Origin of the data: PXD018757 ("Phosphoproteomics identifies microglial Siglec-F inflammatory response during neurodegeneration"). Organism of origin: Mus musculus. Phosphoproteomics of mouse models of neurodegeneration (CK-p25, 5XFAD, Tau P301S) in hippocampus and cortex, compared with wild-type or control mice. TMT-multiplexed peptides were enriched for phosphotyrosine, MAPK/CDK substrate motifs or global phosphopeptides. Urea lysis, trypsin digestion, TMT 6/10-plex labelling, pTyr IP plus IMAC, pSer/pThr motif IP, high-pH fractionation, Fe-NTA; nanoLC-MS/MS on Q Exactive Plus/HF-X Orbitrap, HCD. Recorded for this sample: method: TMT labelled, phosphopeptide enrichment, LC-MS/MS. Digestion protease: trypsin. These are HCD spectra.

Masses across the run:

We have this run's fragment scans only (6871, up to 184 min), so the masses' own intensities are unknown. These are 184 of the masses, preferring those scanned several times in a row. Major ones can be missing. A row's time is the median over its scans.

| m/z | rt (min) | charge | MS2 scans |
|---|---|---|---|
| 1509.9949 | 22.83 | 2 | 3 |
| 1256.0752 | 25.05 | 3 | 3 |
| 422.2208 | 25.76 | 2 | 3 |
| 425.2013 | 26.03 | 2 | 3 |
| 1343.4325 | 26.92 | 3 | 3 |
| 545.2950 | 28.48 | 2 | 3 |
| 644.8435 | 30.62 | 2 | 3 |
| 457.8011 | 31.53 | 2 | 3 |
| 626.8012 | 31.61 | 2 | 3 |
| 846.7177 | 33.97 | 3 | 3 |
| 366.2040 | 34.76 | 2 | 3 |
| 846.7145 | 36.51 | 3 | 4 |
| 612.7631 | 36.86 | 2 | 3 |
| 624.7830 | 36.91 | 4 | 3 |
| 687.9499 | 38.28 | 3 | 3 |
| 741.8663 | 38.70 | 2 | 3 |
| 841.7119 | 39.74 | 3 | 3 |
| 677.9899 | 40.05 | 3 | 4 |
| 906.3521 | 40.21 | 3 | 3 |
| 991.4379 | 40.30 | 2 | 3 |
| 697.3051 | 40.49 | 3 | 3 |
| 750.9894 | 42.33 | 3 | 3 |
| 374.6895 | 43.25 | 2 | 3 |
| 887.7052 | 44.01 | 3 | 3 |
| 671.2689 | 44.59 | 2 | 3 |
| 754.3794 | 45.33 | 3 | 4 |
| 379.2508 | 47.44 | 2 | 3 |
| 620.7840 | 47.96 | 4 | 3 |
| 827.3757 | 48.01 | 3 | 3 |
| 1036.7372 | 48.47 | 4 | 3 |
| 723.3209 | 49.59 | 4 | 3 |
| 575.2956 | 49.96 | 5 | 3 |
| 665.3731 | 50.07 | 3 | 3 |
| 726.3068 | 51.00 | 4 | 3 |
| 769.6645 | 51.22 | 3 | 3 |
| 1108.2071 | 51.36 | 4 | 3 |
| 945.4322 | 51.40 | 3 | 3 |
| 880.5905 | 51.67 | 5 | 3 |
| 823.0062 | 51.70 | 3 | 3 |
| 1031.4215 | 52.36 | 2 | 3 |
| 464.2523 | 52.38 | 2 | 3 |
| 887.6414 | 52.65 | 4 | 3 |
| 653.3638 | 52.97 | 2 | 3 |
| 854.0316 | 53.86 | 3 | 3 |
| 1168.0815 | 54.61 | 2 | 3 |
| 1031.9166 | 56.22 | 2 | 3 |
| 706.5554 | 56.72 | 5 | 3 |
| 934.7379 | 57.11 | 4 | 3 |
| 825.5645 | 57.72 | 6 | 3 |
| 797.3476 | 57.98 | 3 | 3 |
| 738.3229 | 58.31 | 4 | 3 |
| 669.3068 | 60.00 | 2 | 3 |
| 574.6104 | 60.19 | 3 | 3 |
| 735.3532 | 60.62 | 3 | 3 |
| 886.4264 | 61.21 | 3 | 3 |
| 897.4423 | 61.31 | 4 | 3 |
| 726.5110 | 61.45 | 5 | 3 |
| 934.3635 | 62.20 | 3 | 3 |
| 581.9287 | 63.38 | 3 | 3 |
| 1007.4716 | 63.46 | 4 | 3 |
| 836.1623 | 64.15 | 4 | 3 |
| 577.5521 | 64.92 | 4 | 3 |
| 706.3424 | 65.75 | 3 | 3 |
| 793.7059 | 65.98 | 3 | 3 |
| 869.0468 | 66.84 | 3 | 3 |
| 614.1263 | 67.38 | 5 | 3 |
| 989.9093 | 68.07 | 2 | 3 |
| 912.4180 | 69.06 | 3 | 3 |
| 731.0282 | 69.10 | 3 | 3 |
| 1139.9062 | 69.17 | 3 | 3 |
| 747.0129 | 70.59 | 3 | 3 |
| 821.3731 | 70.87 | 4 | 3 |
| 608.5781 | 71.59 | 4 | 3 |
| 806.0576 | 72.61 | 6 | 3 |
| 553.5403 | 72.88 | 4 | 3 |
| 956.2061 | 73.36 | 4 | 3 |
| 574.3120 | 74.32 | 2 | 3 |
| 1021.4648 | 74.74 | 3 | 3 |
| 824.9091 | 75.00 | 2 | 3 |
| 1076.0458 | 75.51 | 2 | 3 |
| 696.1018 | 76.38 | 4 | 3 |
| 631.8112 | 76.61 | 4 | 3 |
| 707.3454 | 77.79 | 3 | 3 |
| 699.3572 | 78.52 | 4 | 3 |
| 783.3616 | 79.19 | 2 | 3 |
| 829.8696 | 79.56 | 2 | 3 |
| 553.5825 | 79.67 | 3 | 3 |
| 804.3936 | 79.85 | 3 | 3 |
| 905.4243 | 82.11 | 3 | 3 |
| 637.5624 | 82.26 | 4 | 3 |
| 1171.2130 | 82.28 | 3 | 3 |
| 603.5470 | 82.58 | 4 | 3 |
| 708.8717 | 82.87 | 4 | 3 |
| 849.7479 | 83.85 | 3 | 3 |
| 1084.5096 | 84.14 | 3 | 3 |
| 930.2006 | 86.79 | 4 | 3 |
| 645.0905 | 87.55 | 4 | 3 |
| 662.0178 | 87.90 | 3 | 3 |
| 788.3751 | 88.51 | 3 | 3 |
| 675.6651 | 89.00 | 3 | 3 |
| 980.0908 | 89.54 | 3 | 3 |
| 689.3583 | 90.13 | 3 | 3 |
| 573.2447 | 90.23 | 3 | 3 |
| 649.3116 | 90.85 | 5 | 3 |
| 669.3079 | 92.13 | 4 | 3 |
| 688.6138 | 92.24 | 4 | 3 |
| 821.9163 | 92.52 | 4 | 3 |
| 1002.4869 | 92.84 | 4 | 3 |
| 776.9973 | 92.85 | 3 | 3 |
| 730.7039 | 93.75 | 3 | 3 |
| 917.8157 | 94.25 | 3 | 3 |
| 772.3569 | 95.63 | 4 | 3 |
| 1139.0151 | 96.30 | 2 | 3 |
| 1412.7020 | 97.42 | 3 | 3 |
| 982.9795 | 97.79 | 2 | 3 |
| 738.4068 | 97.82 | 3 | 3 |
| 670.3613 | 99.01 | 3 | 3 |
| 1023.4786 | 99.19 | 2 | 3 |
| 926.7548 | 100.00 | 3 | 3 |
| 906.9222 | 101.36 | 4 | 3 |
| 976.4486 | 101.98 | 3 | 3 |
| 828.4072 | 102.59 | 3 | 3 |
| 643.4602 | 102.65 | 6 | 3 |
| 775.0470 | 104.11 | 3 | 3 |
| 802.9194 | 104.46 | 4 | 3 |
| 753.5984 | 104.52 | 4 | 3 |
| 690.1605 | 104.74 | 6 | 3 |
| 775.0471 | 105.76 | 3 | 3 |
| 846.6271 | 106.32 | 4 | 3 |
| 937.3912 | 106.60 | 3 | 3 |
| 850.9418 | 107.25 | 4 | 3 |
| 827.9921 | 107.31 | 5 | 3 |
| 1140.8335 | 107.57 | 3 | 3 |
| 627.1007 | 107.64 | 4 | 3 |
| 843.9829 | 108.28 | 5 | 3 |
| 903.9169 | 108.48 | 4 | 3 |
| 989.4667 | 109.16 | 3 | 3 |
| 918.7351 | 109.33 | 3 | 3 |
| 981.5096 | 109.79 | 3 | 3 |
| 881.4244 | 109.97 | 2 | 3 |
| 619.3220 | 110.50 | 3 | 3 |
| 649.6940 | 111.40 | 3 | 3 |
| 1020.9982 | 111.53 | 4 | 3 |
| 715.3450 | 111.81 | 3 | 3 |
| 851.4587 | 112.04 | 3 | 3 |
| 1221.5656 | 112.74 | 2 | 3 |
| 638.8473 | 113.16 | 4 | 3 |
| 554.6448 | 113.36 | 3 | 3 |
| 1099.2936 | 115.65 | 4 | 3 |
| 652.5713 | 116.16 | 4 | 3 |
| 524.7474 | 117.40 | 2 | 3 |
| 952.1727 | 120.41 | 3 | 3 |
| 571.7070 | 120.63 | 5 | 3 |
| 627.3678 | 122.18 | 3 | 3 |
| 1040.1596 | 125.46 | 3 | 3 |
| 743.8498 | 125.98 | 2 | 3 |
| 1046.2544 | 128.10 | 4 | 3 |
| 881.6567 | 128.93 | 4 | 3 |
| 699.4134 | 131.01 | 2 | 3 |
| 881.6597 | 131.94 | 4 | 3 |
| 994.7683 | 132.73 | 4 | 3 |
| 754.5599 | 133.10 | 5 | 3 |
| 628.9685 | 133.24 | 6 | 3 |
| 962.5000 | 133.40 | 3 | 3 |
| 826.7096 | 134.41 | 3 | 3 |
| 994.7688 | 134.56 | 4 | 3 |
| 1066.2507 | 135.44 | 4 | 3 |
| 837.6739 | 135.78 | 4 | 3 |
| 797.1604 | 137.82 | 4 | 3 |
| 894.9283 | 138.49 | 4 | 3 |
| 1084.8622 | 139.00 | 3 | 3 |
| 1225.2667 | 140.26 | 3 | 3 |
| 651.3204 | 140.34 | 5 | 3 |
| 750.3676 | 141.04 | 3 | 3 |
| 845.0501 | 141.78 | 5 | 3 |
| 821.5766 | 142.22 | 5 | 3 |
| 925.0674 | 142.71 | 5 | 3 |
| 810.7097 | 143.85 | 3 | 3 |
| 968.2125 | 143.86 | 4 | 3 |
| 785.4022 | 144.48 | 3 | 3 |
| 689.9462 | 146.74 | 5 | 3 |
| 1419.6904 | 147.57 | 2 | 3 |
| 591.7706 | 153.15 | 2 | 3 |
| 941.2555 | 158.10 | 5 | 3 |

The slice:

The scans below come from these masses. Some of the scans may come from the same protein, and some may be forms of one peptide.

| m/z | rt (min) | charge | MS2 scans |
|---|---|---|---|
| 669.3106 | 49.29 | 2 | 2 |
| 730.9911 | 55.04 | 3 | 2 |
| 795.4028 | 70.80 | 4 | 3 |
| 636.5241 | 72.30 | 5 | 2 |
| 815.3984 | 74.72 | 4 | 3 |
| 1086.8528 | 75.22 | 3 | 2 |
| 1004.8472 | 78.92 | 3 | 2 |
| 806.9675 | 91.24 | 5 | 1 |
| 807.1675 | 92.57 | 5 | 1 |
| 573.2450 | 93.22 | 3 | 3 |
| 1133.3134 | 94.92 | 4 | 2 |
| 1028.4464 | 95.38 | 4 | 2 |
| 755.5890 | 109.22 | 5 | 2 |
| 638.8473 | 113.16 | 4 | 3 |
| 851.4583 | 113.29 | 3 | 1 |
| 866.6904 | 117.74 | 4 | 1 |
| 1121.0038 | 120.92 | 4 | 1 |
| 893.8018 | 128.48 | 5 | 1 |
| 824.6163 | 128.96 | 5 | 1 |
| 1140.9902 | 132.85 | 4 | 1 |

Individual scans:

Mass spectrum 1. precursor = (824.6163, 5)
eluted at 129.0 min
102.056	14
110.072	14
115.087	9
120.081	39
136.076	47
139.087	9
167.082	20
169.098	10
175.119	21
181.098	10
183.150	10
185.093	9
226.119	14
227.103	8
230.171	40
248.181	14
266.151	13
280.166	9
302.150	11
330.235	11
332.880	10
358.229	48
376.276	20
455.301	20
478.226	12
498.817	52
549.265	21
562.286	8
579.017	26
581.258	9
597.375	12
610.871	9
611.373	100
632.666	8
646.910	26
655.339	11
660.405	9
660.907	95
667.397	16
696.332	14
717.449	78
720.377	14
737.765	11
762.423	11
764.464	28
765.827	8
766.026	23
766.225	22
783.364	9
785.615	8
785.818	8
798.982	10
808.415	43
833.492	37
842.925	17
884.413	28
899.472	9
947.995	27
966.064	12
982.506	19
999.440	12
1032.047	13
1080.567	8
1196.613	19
Interpreted peaks: -
Proposed peptide: no reliable match

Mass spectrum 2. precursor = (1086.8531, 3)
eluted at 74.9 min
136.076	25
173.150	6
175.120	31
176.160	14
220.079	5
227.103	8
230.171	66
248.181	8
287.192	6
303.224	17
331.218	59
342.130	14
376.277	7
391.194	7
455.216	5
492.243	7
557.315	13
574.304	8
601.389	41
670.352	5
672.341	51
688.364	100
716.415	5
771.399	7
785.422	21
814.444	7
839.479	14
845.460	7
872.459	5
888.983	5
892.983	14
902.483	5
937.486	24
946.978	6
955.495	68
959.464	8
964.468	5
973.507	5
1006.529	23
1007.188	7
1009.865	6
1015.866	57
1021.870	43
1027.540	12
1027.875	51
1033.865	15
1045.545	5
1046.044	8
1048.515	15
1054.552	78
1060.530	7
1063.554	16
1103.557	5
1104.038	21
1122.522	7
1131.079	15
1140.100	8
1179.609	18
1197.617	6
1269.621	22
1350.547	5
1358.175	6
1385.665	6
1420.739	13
Interpreted peaks:
- y1, 175.120
- internal-PE, 227.103
- cleaved tag, 230.171
- a1, 303.224
- b1, 331.218
- internal-PED, 342.130
- y3, 391.194
- internal-PEDI, 455.216
- y4, 492.243
- b3, 557.315
- y6-H2O, 670.352
- b4, 672.341
- y6, 688.364
- y7-H3PO4, 771.399
- b5, 785.422
- internal-PPEGTK(tmt), 839.479
- b6, 872.459
- y14-H3PO4(2+), 892.983
- b7-H3PO4, 955.495
- y17-H3PO4(2+), 1054.552
- y11-H3PO4, 1269.621
Proposed peptide: (tmt)-TPEDIST(ph)PPEGTK(tmt)PC(cam)LQT(ph)PVTSER (probable, 95%)
Protein: Ankyrin-2 (Ank2, Q8C8R3)

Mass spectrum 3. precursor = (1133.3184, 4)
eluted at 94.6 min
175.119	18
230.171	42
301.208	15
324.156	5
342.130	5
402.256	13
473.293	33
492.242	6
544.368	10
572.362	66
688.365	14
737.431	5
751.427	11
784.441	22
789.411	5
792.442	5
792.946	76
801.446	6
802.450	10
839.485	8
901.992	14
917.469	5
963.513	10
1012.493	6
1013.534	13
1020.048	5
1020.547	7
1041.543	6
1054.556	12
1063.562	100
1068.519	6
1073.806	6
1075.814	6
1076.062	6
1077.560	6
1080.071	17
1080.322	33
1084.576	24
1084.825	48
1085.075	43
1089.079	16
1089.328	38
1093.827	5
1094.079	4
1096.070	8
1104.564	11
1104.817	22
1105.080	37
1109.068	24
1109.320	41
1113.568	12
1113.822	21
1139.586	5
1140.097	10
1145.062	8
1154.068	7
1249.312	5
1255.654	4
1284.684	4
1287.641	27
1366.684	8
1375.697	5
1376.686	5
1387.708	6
Against scan 2, this peptide measures about 1271.71 Da heavier. Recurring here: scan 2's y1, y4 and y6.
Interpreted peaks:
- y1, 175.119
- cleaved tag, 230.171
- b1, 301.208
- internal-PPE, 324.156
- internal-PED, 342.130
- b2, 402.256
- b3, 473.293
- y4, 492.242
- a4, 544.368
- b4, 572.362
- y6, 688.365
- b10(2+), 751.427
- b6, 784.441
- y7, 789.411
- b11-H3PO4(2+), 792.946
- internal-PPEGTK(tmt), 839.485
- y14(2+), 901.992
- y8, 917.469
- b14-H3PO4(2+), 963.513
- b14(2+), 1012.493
- y9-NH3, 1013.534
- b15-H3PO4(2+), 1020.048
- b15-H3PO4(2+) isotope, 1020.547
- y17-H2O(2+), 1054.556
- y17(2+), 1063.562
- y18-H3PO4(2+), 1105.080
- y18-H2O(2+), 1145.062
- y18(2+), 1154.068
- y11, 1287.641
- y23-H3PO4(2+), 1375.697
Proposed peptide: (tmt)-ATAVPDSLC(cam)K(tmt)T(ph)PEDIST(ph)PPEGTK(tmt)PC(cam)LQTPVTSER (uncertain, 60%) / (tmt)-ATAVPDS(ph)LC(cam)K(tmt)TPEDIST(ph)PPEGTK(tmt)PC(cam)LQTPVTSER (outside chance, 25%) / (tmt)-ATAVPDSLC(cam)K(tmt)T(ph)PEDIS(ph)TPPEGTK(tmt)PC(cam)LQTPVTSER (outside chance, 5%)
These differ only in where the modification sits.
Protein: Ankyrin-2 (Ank2, Q8C8R3)

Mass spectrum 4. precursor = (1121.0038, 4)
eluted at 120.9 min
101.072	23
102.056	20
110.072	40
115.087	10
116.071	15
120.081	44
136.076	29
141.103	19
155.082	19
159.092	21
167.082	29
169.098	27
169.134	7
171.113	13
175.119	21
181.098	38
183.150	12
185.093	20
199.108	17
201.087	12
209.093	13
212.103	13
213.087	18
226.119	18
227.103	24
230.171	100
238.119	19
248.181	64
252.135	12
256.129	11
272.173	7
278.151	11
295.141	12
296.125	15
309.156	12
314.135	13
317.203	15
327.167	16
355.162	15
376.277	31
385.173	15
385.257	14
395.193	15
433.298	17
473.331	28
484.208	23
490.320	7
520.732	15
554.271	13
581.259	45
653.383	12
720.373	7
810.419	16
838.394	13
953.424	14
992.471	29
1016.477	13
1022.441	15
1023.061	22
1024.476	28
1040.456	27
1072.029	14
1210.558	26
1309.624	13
Interpreted peaks:
- Q immonium, 101.072
- H immonium, 110.072
- F immonium, 120.081
- y1, 175.119
- cleaved tag, 230.171
- internal-PPG, 252.135
- b1, 317.203
- y10-H3PO4(2+), 554.271
- b5, 838.394
- b6, 953.424
- b7-H2O, 1022.441
- y19-H3PO4(2+), 1024.476
- b7, 1040.456
- b9, 1210.558
- b10, 1309.624
Proposed peptide: (tmt)-SMQFDDSIGVLQANSQGFT(ph)PPGM(ox)DRSSPDNS(ph)PVHGMLR (outside chance, 30%) / (tmt)-SMQFDDSIGVLQANS(ph)QGFTPPGM(ox)DRSSPDNS(ph)PVHGMLR (outside chance, 10%) / (tmt)-SMQFDDSIGVLQANSQGFT(ph)PPGM(ox)DRSS(ph)PDNSPVHGMLR (outside chance, 5%)
These differ only in where the modification sits.
Protein: Calcium-activated potassium channel subunit alpha-1 (Kcnma1, Q08460), if the peptide is right

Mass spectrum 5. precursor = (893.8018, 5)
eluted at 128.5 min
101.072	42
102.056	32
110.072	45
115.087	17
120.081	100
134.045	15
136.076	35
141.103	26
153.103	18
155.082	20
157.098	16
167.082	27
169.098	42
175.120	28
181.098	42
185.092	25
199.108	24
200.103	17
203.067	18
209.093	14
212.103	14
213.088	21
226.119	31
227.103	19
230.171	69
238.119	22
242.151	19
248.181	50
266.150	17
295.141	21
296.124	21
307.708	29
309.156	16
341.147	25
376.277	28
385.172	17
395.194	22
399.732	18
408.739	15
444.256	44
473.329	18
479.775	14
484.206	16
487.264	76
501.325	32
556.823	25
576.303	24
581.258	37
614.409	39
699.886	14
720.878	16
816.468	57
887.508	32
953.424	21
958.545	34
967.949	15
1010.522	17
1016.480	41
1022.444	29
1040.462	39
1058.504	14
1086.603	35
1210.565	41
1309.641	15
Interpreted peaks:
- Q immonium, 101.072
- H immonium, 110.072
- F immonium, 120.081
- y1, 175.120
- cleaved tag, 230.171
- b3, 576.303
- b6, 953.424
- y18-H3PO4(2+), 967.949
- y9, 1010.522
- y19-H3PO4(2+), 1016.480
- b7-H2O, 1022.444
- b7, 1040.462
- b9, 1210.565
- b10, 1309.641
Proposed peptide: (tmt)-SMQFDDSIGVLQANSQGFT(ph)PPGMDRSS(ph)PDNSPVHGMLR (outside chance, 25%) / (tmt)-SMQFDDSIGVLQANS(ph)QGFTPPGMDRSS(ph)PDNSPVHGMLR (outside chance, 15%) / (tmt)-SMQFDDSIGVLQANSQGFT(ph)PPGMDRS(ph)SPDNSPVHGMLR (outside chance, 5%)
These differ only in where the modification sits.
Protein: Calcium-activated potassium channel subunit alpha-1 (Kcnma1, Q08460), if the peptide is right

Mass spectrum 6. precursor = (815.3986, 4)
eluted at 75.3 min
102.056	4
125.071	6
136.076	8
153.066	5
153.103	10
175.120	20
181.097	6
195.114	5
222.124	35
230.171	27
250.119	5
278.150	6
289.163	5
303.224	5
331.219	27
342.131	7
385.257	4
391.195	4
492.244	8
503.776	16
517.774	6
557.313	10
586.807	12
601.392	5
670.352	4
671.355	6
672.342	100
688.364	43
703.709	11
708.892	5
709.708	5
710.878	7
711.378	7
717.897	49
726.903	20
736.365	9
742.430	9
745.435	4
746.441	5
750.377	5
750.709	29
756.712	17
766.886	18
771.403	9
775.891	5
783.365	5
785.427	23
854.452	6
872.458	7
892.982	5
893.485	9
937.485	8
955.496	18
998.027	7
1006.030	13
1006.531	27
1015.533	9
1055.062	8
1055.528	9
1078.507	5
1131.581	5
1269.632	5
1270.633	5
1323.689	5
Same neutral mass as scan 2, in a different charge state and at about the same time. Shared peaks include scan 2's b3, b4, b5, b6, y1, y3, y4 and y6.
Interpreted peaks:
- E immonium, 102.056
- y1, 175.120
- internal-PP, 195.114
- cleaved tag, 230.171
- a1, 303.224
- b1, 331.219
- internal-PED, 342.131
- y3, 391.195
- y4, 492.244
- b3, 557.313
- y6-H2O, 670.352
- b4, 672.342
- y6, 688.364
- internal-PEGTK(tmt), 742.430
- y7-H3PO4, 771.403
- b5, 785.427
- b6-H2O, 854.452
- b6, 872.458
- y14-H3PO4(2+), 892.982
- y14-H3PO4(2+) isotope, 893.485
- b7-H3PO4, 955.496
- y16-H3PO4(2+), 1006.030
- y16-H3PO4(2+) isotope, 1006.531
- y11-H3PO4, 1269.632
- y11-H3PO4 isotope, 1270.633
Proposed peptide: (tmt)-TPEDIST(ph)PPEGTK(tmt)PC(cam)LQT(ph)PVTSER (probable, 95%)
Protein: Ankyrin-2 (Ank2, Q8C8R3)

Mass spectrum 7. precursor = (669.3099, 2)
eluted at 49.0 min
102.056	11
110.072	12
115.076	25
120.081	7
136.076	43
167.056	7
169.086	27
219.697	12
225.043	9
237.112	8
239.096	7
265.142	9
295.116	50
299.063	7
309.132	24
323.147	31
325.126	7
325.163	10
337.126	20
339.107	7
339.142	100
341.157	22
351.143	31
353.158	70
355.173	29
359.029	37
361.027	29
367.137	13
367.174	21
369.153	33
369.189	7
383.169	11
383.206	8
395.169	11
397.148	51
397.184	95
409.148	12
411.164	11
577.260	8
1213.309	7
Interpreted peaks:
- E immonium, 102.056
- H immonium, 110.072
- y5, 577.260
Proposed peptide: (tmt)-S(ph)HLNEDTGR (uncertain, 40%)
Protein: MNTK1 (Kcnk12, Q76M80), if the peptide is right

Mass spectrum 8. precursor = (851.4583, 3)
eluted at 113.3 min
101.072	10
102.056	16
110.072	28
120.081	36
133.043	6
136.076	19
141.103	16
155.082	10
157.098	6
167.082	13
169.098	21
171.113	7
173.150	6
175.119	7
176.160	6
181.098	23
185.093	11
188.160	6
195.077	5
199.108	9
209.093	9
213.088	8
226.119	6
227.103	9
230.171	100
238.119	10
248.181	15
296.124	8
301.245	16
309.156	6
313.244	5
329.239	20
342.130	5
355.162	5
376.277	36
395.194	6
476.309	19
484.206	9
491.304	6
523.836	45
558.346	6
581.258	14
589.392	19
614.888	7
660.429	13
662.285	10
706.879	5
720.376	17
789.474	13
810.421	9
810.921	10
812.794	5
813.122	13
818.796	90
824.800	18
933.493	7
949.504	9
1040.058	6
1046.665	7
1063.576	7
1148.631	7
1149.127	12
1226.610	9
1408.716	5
Interpreted peaks:
- E immonium, 102.056
- F immonium, 120.081
- C(cam) immonium, 133.043
- Y immonium, 136.076
- internal-PT-CO, 171.113
- internal-PT-H2O, 181.098
- internal-PT, 199.108
- cleaved tag, 230.171
- a1, 301.245
- b1, 329.239
- y1, 376.277
- b2, 476.309
- y2, 491.304
- y5(2+), 523.836
- y6-H3PO4(2+), 558.346
- b3, 589.392
- y7-H3PO4(2+), 614.888
- b4, 660.429
- b5, 789.474
- p-H3PO4(3+), 818.796
- y12-H3PO4(2+), 933.493
- b6, 949.504
- b14-H3PO4(2+), 1040.058
- y5, 1046.665
- y14-H3PO4(2+), 1063.576
- b8, 1226.610
- b10-H3PO4, 1408.716
Proposed peptide: (tmt)-VFLAEC(cam)YNLS(ph)PTK(tmt)DK(tmt) (secure, 99%)
Protein: NT-3 growth factor receptor (Ntrk3, Q6VNS1)

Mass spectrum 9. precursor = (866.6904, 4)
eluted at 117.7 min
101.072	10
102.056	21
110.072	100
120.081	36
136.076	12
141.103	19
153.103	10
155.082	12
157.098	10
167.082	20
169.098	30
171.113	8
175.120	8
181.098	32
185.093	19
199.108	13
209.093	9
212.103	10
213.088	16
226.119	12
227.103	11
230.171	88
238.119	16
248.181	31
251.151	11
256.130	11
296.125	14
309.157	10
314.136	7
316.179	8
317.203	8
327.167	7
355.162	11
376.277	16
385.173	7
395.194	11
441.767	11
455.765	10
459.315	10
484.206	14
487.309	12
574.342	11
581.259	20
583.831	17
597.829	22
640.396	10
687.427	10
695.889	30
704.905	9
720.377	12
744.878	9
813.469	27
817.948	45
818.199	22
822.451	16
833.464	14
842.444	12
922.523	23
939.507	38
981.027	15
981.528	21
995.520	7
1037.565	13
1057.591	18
Interpreted peaks:
- Q immonium, 101.072
- E immonium, 102.056
- H immonium, 110.072
- F immonium, 120.081
- cleaved tag, 230.171
- b1, 317.203
- y1, 376.277
- a3, 459.315
- b3, 487.309
- b4, 574.342
- b10-H3PO4(2+), 597.829
- y7(2+), 640.396
- b5, 687.427
- b12-H3PO4(2+), 744.878
- b7-H3PO4, 813.469
- y10(2+), 833.464
- y6, 922.523
- y12(2+), 939.507
- y13-H3PO4(2+), 981.027
- y13-H3PO4(2+) isotope, 981.528
- y14-H3PO4(2+), 1037.565
- b9-H3PO4, 1057.591
Proposed peptide: (tmt)-SGISLGS(ph)PFHLT(ph)PDQEEK(tmt)PFTSNK(tmt) (secure, 99%)
Protein: Adenomatous polyposis coli protein (Apc, Q61315)

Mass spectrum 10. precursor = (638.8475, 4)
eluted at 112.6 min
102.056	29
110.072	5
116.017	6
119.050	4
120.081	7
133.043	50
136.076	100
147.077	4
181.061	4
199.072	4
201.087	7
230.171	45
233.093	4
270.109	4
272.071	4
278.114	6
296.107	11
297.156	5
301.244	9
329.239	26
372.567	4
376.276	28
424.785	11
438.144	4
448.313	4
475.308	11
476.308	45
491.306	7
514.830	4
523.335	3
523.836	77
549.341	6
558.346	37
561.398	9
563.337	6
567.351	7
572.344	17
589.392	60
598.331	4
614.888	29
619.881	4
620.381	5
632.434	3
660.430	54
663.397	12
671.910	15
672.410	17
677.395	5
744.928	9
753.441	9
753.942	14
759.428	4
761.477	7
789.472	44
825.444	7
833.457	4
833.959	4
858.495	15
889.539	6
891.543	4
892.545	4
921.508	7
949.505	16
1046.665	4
Same neutral mass as scan 8, in a different charge state. Recurring here: scan 8's b3, b4, b5, b6, y1, y2, y5 and y5(2+).
Interpreted peaks:
- E immonium, 102.056
- F immonium, 120.081
- C(cam) immonium, 133.043
- Y immonium, 136.076
- internal-AE, 201.087
- cleaved tag, 230.171
- internal-YN, 278.114
- a1, 301.244
- b1, 329.239
- y1, 376.276
- y3(2+), 424.785
- internal-C(cam)YN, 438.144
- a2, 448.313
- y4(2+), 475.308
- b2, 476.308
- y2, 491.306
- y5-H2O(2+), 514.830
- y5(2+), 523.836
- y6-H3PO4(2+), 558.346
- a3, 561.398
- b3, 589.392
- y6-H2O(2+), 598.331
- y7-H3PO4(2+), 614.888
- a4, 632.434
- b4, 660.430
- y8-H3PO4(2+), 671.910
- y8-H3PO4(2+) isotope, 672.410
- y9-H3PO4(2+), 753.441
- y9-H3PO4(2+) isotope, 753.942
- a5, 761.477
- b5, 789.472
- y10-H3PO4(2+), 833.457
- y10-H3PO4(2+) isotope, 833.959
- a6, 921.508
- b6, 949.505
- y5, 1046.665
Proposed peptide: (tmt)-VFLAEC(cam)YNLS(ph)PTK(tmt)DK(tmt) (secure, 99%)
Protein: NT-3 growth factor receptor (Ntrk3, Q6VNS1)

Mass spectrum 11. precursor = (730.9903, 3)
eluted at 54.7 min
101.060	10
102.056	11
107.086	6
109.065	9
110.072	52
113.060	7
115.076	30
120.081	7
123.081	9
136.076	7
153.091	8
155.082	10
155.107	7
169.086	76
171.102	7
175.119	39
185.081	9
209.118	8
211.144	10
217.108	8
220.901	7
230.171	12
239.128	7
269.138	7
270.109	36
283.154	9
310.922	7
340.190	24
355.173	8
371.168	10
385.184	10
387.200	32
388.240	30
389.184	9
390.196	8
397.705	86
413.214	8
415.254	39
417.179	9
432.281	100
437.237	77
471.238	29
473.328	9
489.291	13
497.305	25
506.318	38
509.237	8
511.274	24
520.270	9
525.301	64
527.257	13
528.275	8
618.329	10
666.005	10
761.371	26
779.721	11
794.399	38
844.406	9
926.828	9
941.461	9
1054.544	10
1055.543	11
Interpreted peaks:
- H immonium, 110.072
- F immonium, 120.081
- y1, 175.119
- cleaved tag, 230.171
- internal-PGD, 270.109
- b5(2+), 340.190
- y3, 387.200
- b2, 388.240
- b6(2+), 397.705
- internal-PGDF, 417.179
- b7(2+), 471.238
- a3, 497.305
- b3, 525.301
- y5-H3PO4, 527.257
- y7-H3PO4, 761.371
- b6, 794.399
- b7, 941.461
Proposed peptide: (tmt)-ASHPGDFPLT(ph)PHAS(ph)PDR (secure, 99%)
Protein: Semaphorin-6B (Sema6b, O54951)

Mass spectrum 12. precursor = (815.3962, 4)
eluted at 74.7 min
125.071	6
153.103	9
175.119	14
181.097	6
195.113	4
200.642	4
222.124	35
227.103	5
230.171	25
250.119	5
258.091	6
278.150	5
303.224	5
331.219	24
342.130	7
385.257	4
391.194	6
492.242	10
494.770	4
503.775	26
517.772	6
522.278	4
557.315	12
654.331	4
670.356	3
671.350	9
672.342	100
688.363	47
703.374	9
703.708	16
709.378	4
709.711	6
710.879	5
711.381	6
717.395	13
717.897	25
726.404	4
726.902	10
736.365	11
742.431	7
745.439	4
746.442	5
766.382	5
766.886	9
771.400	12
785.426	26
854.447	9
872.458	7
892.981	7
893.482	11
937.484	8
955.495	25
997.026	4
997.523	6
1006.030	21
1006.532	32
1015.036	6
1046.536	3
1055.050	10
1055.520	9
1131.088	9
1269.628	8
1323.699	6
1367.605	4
Same precursor as scan 6. Recurring here: scan 6's b3, b4, b5, b6, y1, y3, y4 and y6.
Interpreted peaks:
- y1, 175.119
- internal-PP, 195.113
- internal-PE, 227.103
- cleaved tag, 230.171
- internal-PC(cam), 258.091
- a1, 303.224
- b1, 331.219
- internal-PED, 342.130
- y3, 391.194
- y4, 492.242
- b3, 557.315
- b4-H2O, 654.331
- y6-H2O, 670.356
- b4, 672.342
- y6, 688.363
- internal-PEGTK(tmt), 742.431
- y7-H3PO4, 771.400
- b5, 785.426
- b6-H2O, 854.447
- b6, 872.458
- y14-H3PO4(2+), 892.981
- y14-H3PO4(2+) isotope, 893.482
- b7-H3PO4, 955.495
- y16-H3PO4(2+), 1006.030
- y16-H3PO4(2+) isotope, 1006.532
- y11-H3PO4, 1269.628
- y11, 1367.605
Proposed peptide: (tmt)-TPEDIST(ph)PPEGTK(tmt)PC(cam)LQT(ph)PVTSER (probable, 95%)
Protein: Ankyrin-2 (Ank2, Q8C8R3)

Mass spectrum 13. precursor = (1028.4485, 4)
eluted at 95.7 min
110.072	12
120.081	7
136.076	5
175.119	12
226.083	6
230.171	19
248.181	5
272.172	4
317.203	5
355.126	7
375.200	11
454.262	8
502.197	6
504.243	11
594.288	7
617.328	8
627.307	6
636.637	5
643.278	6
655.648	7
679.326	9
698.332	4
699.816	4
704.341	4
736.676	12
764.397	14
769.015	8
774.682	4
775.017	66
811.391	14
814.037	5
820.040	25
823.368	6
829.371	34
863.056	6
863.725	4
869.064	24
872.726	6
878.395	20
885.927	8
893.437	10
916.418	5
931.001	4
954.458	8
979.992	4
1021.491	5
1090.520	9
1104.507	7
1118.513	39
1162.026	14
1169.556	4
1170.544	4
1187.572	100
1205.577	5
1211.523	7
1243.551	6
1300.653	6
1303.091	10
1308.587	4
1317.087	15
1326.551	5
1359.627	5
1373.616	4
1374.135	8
Interpreted peaks:
- H immonium, 110.072
- F immonium, 120.081
- Y immonium, 136.076
- y1, 175.119
- cleaved tag, 230.171
- b1, 317.203
- y3, 375.200
- b2, 454.262
- y4, 504.243
- y10-H3PO4(2+), 594.288
- y5, 617.328
- b16(3+), 636.637
- y10(2+), 643.278
- b17(3+), 655.648
- b18(3+), 679.326
- b19(3+), 698.332
- y11(2+), 699.816
- b20(3+), 736.676
- y6, 764.397
- b21(3+), 775.017
- b7, 811.391
- b15(2+), 885.927
- y7, 893.437
- b16(2+), 954.458
- y8, 1021.491
- y9-H3PO4, 1090.520
- b20(2+), 1104.507
- b21(2+), 1162.026
- y10-H3PO4, 1187.572
- b12, 1211.523
- y11-H3PO4, 1300.653
- b13, 1326.551
Proposed peptide: (tmt)-SHGGAGDNGGGDDSK(tmt)HGAGDDY(ph)FIPS(ph)QEFLEAER (secure, 99%)
Protein: SPARC-like protein 1 (Sparcl1, P70663)

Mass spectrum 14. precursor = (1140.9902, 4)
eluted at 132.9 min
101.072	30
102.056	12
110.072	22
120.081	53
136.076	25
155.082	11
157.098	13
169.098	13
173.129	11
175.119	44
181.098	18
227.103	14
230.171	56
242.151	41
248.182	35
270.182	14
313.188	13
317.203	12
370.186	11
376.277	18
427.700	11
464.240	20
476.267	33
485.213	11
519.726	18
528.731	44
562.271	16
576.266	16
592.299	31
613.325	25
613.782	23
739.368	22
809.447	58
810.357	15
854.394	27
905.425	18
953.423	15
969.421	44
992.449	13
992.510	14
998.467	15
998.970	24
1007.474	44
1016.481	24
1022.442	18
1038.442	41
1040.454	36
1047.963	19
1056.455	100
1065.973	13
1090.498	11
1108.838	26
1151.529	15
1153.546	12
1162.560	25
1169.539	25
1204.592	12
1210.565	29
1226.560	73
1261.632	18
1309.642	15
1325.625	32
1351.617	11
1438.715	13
Interpreted peaks:
- Q immonium, 101.072
- H immonium, 110.072
- F immonium, 120.081
- internal-PG, 155.082
- internal-GV, 157.098
- y1, 175.119
- cleaved tag, 230.171
- internal-LQ, 242.151
- internal-IGV, 270.182
- internal-LQA, 313.188
- b1, 317.203
- b2, 464.240
- y4, 476.267
- b3, 592.299
- y5, 613.325
- b4, 739.368
- y7, 809.447
- b5, 854.394
- b6-CH4SO, 905.425
- b6, 969.421
- b7-CH4SO, 992.449
- y9-H3PO4, 992.510
- y19-H3PO4(2+), 1016.481
- b7-H2O, 1038.442
- b7, 1056.455
- y9, 1090.498
- b8-H2O, 1151.529
- b9-CH4SO, 1162.560
- b8, 1169.539
- y11-H3PO4, 1204.592
- b9, 1226.560
- b10-CH4SO, 1261.632
- b10, 1325.625
- b11, 1438.715
Proposed peptide: (tmt)-SM(ox)QFDDSIGVLQANS(ph)QGFT(ph)PPGMDRSSPDNS(ph)PVHGMLR (uncertain, 50%) / (tmt)-SM(ox)QFDDSIGVLQANSQGFT(ph)PPGMDRSS(ph)PDNS(ph)PVHGMLR (outside chance, 20%) / (tmt)-SM(ox)QFDDSIGVLQANSQGFTPPGMDRS(ph)S(ph)PDNS(ph)PVHGMLR (outside chance, 5%) / (tmt)-SM(ox)QFDDSIGVLQANS(ph)QGFTPPGMDRSS(ph)PDNS(ph)PVHGMLR (outside chance, 5%)
These differ only in where the modification sits.
Protein: Calcium-activated potassium channel subunit alpha-1 (Kcnma1, Q08460), if the peptide is right

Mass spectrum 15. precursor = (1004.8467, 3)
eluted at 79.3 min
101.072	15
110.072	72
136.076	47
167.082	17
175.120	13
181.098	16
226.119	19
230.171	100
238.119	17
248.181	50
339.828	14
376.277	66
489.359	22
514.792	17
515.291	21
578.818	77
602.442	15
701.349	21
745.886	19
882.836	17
Interpreted peaks: -
Proposed peptide: none found

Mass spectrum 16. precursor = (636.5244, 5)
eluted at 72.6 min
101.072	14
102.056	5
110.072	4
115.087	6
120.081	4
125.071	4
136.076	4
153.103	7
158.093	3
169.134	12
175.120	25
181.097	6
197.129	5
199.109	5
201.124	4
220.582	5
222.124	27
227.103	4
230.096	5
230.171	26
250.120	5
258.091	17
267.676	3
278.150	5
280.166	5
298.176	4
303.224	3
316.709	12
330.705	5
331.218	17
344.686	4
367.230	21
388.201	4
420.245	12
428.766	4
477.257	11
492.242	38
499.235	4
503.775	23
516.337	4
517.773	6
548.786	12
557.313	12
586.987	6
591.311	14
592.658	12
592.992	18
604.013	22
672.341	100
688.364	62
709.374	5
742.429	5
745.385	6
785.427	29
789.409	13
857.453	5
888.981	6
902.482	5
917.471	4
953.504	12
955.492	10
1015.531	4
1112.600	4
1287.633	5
Against scan 2, the neutral mass is about 79.95 Da lighter. Shared peaks include scan 2's b1, b3, b4, b5, y1, y4 and y6.
Interpreted peaks:
- Q immonium, 101.072
- E immonium, 102.056
- y1-NH3, 158.093
- internal-PV-CO, 169.134
- y1, 175.120
- internal-TP-H2O, 181.097
- internal-PV, 197.129
- internal-TP, 199.109
- internal-IS, 201.124
- internal-PE, 227.103
- internal-PC(cam)-CO, 230.096
- cleaved tag, 230.171
- internal-PC(cam), 258.091
- internal-TPV-H2O, 280.166
- internal-TPV, 298.176
- a1, 303.224
- b1, 331.218
- y6(2+), 344.686
- y4, 492.242
- internal-PC(cam)LQ, 499.235
- internal-GTK(tmt), 516.337
- b3, 557.313
- y5, 591.311
- b4, 672.341
- y6, 688.364
- y17(3+), 709.374
- internal-PEGTK(tmt), 742.429
- b5, 785.427
- y7, 789.409
- y8, 917.471
- b7-H3PO4, 955.492
- y11, 1287.633
Proposed peptide: (tmt)-TPEDIST(ph)PPEGTK(tmt)PC(cam)LQTPVTSER (favoured, 75%) / (tmt)-TPEDIS(ph)TPPEGTK(tmt)PC(cam)LQTPVTSER (outside chance, 15%) / (tmt)-TPEDISTPPEGT(ph)K(tmt)PC(cam)LQTPVTSER (outside chance, 5%)
These differ only in where the modification sits.
Protein: Ankyrin-2 (Ank2, Q8C8R3)

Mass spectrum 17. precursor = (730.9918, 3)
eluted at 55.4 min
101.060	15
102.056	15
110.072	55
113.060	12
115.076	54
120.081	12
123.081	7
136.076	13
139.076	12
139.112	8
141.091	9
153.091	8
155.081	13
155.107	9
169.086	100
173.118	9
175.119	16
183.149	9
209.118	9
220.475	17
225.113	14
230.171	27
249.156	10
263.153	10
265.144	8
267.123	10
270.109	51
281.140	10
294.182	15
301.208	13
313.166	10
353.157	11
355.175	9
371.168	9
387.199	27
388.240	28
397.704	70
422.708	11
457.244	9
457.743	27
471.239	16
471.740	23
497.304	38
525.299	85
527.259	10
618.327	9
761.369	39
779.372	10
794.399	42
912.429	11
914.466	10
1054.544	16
The same precursor as scan 11. Recurring here: that scan's b2, b3, b6, b6(2+), b7(2+), y1 and y3.
Interpreted peaks:
- H immonium, 110.072
- F immonium, 120.081
- internal-PG, 155.081
- y1, 175.119
- cleaved tag, 230.171
- b3(2+), 263.153
- internal-PGD, 270.109
- b1, 301.208
- y3, 387.199
- b2, 388.240
- b6(2+), 397.704
- b7(2+), 471.239
- a3, 497.304
- b3, 525.299
- y5-H3PO4, 527.259
- y7-H3PO4, 761.369
- b6, 794.399
Proposed peptide: (tmt)-ASHPGDFPLT(ph)PHAS(ph)PDR (secure, 99%)
Protein: Semaphorin-6B (Sema6b, O54951)

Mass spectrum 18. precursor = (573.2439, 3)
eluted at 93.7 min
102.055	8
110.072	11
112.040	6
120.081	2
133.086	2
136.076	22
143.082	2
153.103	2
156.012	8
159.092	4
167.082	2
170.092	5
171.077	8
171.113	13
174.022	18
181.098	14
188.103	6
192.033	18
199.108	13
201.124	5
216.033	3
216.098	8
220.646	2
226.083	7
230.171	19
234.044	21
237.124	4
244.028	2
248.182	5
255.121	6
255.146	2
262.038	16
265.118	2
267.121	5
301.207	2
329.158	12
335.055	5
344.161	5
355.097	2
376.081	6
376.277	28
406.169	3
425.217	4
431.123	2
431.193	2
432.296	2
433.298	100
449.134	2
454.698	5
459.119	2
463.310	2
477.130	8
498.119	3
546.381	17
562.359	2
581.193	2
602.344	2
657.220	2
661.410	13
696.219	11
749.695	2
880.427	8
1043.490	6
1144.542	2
Interpreted peaks: -
Proposed peptide: unknown

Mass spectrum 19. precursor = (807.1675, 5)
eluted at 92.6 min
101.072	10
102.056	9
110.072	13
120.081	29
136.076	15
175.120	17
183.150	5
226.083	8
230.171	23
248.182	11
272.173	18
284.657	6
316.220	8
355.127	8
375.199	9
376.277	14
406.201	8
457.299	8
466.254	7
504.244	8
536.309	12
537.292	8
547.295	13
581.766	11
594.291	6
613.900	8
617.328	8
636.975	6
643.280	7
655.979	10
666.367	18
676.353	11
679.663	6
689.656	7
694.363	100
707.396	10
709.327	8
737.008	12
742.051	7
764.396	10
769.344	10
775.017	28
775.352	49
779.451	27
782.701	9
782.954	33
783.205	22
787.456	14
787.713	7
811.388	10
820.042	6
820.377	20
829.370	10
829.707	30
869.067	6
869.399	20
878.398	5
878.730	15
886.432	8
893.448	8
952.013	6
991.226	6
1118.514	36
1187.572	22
Interpreted peaks:
- Q immonium, 101.072
- E immonium, 102.056
- H immonium, 110.072
- F immonium, 120.081
- Y immonium, 136.076
- y1, 175.120
- cleaved tag, 230.171
- b4(2+), 284.657
- y3, 375.199
- b7(2+), 406.201
- y4, 504.244
- y10-H3PO4(2+), 594.291
- y5, 617.328
- y10(2+), 643.280
- y6, 764.396
- b21(3+), 775.017
- b21(3+) isotope, 775.352
- b7, 811.388
- b22(3+), 829.370
- b22(3+) isotope, 829.707
- b23(3+), 878.398
- b23(3+) isotope, 878.730
- y7, 893.448
- y10-H3PO4, 1187.572
Proposed peptide: (tmt)-SHGGAGDNGGGDDSK(tmt)HGAGDDYFIPS(ph)QEFLEAER picked at isotope +1 (uncertain, 45%) / (tmt)-SHGGAGDN(deam)GGGDDSK(tmt)HGAGDDYFIPS(ph)QEFLEAER (uncertain, 40%)
Either deamidation, or the instrument picked a heavier isotope.
Protein: SPARC-like protein 1 (Sparcl1, P70663)

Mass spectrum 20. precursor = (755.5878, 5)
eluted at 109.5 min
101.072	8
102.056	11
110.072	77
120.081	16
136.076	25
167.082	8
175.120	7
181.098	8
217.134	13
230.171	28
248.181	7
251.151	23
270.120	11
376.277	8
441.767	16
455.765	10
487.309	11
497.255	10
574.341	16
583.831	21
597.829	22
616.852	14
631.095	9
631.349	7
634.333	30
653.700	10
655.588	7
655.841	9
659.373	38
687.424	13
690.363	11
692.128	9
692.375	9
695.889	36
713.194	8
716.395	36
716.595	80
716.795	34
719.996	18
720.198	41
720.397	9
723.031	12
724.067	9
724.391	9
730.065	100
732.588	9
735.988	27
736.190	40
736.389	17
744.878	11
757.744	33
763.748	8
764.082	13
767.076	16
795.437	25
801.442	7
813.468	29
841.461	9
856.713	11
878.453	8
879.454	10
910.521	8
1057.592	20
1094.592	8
Compared with scan 9, this peptide measures about 310.17 Da heavier. The peaks in common include scan 9's b3, b4 and b5. Shifted by that mass, divided by the ion's charge: scan 9's y12(2+) to 1094.592 (y15(2+) here).
Interpreted peaks:
- Q immonium, 101.072
- E immonium, 102.056
- H immonium, 110.072
- F immonium, 120.081
- y1, 175.120
- cleaved tag, 230.171
- b3, 487.309
- b4, 574.341
- b10-H3PO4(2+), 597.829
- y9(2+), 616.852
- y13(3+), 659.373
- b5, 687.424
- y15(3+), 730.065
- p-H3PO4(5+), 735.988
- p-H3PO4(5+) isotope, 736.190
- p-H3PO4(5+) 2nd isotope, 736.389
- b12-H3PO4(2+), 744.878
- b7-H3PO4, 813.468
- b8-H3PO4, 910.521
- b9-H3PO4, 1057.592
- y15(2+), 1094.592
Proposed peptide: (tmt)-SGISLGS(ph)PFHLT(ph)PDQEEK(tmt)PFTSNK(tmt)GPR (probable, 90%)
Protein: Adenomatous polyposis coli protein (Apc, Q61315)

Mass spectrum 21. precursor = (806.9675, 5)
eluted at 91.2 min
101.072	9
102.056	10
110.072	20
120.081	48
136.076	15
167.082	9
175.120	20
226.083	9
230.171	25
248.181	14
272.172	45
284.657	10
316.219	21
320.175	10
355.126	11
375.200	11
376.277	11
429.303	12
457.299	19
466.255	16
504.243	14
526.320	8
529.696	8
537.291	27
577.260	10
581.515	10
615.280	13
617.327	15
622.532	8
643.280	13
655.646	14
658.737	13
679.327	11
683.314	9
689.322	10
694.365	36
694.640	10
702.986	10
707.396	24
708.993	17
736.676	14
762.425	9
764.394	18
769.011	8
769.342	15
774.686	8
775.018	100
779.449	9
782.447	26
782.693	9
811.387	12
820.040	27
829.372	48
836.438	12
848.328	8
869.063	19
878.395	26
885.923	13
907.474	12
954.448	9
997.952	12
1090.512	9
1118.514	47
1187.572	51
Against scan 13, this peptide measures about 79.96 Da lighter. The peaks in common include scan 13's b20(3+), b21(3+), y1, y3, y4, y5, y6 and y10(2+).
Interpreted peaks:
- Q immonium, 101.072
- E immonium, 102.056
- H immonium, 110.072
- F immonium, 120.081
- Y immonium, 136.076
- y1, 175.120
- cleaved tag, 230.171
- b4(2+), 284.657
- b5(2+), 320.175
- y3, 375.200
- y4, 504.243
- y5, 617.327
- y10(2+), 643.280
- b17(3+), 655.646
- b18(3+), 679.327
- b20(3+), 736.676
- y6, 764.394
- b21(3+), 775.018
- b7, 811.387
- b22(3+), 829.372
- b23(3+), 878.395
- b15(2+), 885.923
- b16(2+), 954.448
- y9-H3PO4, 1090.512
- y10-H3PO4, 1187.572
Proposed peptide: (tmt)-SHGGAGDNGGGDDSK(tmt)HGAGDDYFIPS(ph)QEFLEAER (secure, 98%)
Protein: SPARC-like protein 1 (Sparcl1, P70663)

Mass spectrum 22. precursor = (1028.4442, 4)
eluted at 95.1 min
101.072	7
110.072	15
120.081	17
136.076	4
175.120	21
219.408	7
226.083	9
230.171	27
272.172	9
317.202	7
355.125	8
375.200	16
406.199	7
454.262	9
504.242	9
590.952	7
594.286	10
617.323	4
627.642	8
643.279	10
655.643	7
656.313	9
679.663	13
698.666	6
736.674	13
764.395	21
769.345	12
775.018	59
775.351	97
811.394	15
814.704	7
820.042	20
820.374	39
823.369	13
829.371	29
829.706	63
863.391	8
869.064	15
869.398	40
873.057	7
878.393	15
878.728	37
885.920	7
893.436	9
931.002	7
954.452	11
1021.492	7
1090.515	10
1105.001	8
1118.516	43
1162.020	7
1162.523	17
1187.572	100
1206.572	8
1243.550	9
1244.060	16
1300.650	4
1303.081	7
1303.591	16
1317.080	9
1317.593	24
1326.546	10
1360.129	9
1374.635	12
The same precursor as scan 13. The peaks in common include that scan's y1, y3, y4, y5, y6, y7, y8 and y10(2+).
Interpreted peaks:
- Q immonium, 101.072
- H immonium, 110.072
- F immonium, 120.081
- Y immonium, 136.076
- y1, 175.120
- cleaved tag, 230.171
- b1, 317.202
- y3, 375.200
- b7(2+), 406.199
- b2, 454.262
- y4, 504.242
- b15(3+), 590.952
- y10-H3PO4(2+), 594.286
- y5, 617.323
- y10(2+), 643.279
- b17(3+), 655.643
- b20(3+), 736.674
- y6, 764.395
- b21(3+), 775.018
- b21(3+) isotope, 775.351
- b7, 811.394
- b15(2+), 885.920
- y7, 893.436
- b16(2+), 954.452
- y8, 1021.492
- y9-H3PO4, 1090.515
- b21(2+), 1162.020
- b21(2+) isotope, 1162.523
- y10-H3PO4, 1187.572
- y11-H3PO4, 1300.650
- b13, 1326.546
Proposed peptide: (tmt)-SHGGAGDNGGGDDSK(tmt)HGAGDDY(ph)FIPS(ph)QEFLEAER (secure, 98%)
Protein: SPARC-like protein 1 (Sparcl1, P70663)

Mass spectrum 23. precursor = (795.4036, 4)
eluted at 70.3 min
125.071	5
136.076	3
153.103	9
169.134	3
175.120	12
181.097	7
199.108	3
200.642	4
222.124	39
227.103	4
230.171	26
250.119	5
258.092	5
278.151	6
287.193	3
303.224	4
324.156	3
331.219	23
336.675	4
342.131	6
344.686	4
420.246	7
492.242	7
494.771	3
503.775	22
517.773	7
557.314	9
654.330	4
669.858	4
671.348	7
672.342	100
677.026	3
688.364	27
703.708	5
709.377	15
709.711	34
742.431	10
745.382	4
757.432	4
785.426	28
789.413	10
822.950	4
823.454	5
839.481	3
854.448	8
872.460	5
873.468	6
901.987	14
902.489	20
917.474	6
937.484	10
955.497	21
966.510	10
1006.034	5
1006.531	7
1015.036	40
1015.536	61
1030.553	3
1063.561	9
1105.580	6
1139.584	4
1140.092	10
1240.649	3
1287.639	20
Relative to scan 2, the neutral mass is about 79.95 Da lighter. Shared peaks include that scan's b1, b3, b4, b5, b6, y1, y4 and y6.
Interpreted peaks:
- y1, 175.120
- internal-TP-H2O, 181.097
- internal-TP, 199.108
- internal-PE, 227.103
- cleaved tag, 230.171
- internal-PC(cam), 258.092
- a1, 303.224
- internal-PPE, 324.156
- b1, 331.219
- internal-PED, 342.131
- y6(2+), 344.686
- y4, 492.242
- b3, 557.314
- b4-H2O, 654.330
- b4, 672.342
- y16(3+), 677.026
- y6, 688.364
- y17(3+), 709.377
- y17(3+) isotope, 709.711
- internal-PEGTK(tmt), 742.431
- a5, 757.432
- b5, 785.426
- y7, 789.413
- y12(2+), 822.950
- y12(2+) isotope, 823.454
- internal-PPEGTK(tmt), 839.481
- b6-H2O, 854.448
- b6, 872.460
- y14(2+), 901.987
- y14(2+) isotope, 902.489
- y8, 917.474
- b7-H3PO4, 955.497
- y15(2+), 966.510
- y16-H2O(2+), 1006.034
- y16-NH3(2+), 1006.531
- y16(2+), 1015.036
- y16(2+) isotope, 1015.536
- y9, 1030.553
- y17(2+), 1063.561
- y11, 1287.639
Proposed peptide: (tmt)-TPEDIST(ph)PPEGTK(tmt)PC(cam)LQTPVTSER (probable, 95%)
Protein: Ankyrin-2 (Ank2, Q8C8R3)

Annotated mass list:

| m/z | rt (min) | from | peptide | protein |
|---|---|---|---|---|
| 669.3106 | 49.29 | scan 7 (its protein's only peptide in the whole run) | (tmt)-S(ph)HLNEDTGR (only a guess) | Kcnk12, if the peptide is right (rests on one peptide) |
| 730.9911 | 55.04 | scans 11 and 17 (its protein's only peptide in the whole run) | (tmt)-ASHPGDFPLT(ph)PHAS(ph)PDR | Sema6b (rests on one peptide) |
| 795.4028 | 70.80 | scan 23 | (tmt)-TPEDIST(ph)PPEGTK(tmt)PC(cam)LQTPVTSER | Ank2 |
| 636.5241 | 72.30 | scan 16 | (tmt)-TPEDIST(ph)PPEGTK(tmt)PC(cam)LQTPVTSER (site uncertain) | Ank2 |
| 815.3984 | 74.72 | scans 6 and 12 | (tmt)-TPEDIST(ph)PPEGTK(tmt)PC(cam)LQT(ph)PVTSER | Ank2 |
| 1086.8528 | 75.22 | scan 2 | (tmt)-TPEDIST(ph)PPEGTK(tmt)PC(cam)LQT(ph)PVTSER | Ank2 |
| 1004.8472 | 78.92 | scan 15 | unlabelled | - |
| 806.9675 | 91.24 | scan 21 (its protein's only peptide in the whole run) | (tmt)-SHGGAGDNGGGDDSK(tmt)HGAGDDYFIPS(ph)QEFLEAER | Sparcl1 (rests on one peptide) |
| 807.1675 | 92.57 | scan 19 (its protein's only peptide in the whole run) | (tmt)-SHGGAGDNGGGDDSK(tmt)HGAGDDYFIPS(ph)QEFLEAER picked at isotope +1 (uncertain) | Sparcl1 (rests on one peptide) |
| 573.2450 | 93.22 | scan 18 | unlabelled | - |
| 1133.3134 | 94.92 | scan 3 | (tmt)-ATAVPDSLC(cam)K(tmt)T(ph)PEDIST(ph)PPEGTK(tmt)PC(cam)LQTPVTSER (site uncertain) | Ank2 |
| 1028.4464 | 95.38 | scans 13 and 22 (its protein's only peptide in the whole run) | (tmt)-SHGGAGDNGGGDDSK(tmt)HGAGDDY(ph)FIPS(ph)QEFLEAER | Sparcl1 (rests on one peptide) |
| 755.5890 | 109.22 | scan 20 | (tmt)-SGISLGS(ph)PFHLT(ph)PDQEEK(tmt)PFTSNK(tmt)GPR | Apc |
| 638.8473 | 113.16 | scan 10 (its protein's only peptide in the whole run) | (tmt)-VFLAEC(cam)YNLS(ph)PTK(tmt)DK(tmt) | Ntrk3 (rests on one peptide) |
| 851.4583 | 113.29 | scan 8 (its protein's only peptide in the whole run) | (tmt)-VFLAEC(cam)YNLS(ph)PTK(tmt)DK(tmt) | Ntrk3 (rests on one peptide) |
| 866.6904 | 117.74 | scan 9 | (tmt)-SGISLGS(ph)PFHLT(ph)PDQEEK(tmt)PFTSNK(tmt) | Apc |
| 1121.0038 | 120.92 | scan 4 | (tmt)-SMQFDDSIGVLQANSQGFT(ph)PPGM(ox)DRSSPDNS(ph)PVHGMLR (only a guess) | Kcnma1, if the peptide is right |
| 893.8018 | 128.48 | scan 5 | (tmt)-SMQFDDSIGVLQANSQGFT(ph)PPGMDRSS(ph)PDNSPVHGMLR (only a guess) | Kcnma1, if the peptide is right |
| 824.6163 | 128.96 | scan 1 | unlabelled | - |
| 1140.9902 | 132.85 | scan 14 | (tmt)-SM(ox)QFDDSIGVLQANS(ph)QGFT(ph)PPGMDRSSPDNS(ph)PVHGMLR (only a guess) | Kcnma1, if the peptide is right |

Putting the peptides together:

- Scans 2, 3, 6, 12, 16 and 23: 2 peptides of Ankyrin-2 (Ank2, Q8C8R3). These scans cover residues 3729-3762 of its 3898 residues.
- Scans 9 and 20: 2 peptides of Adenomatous polyposis coli protein (Apc, Q61315). These scans cover residues 2140-2166 of its 2845 residues.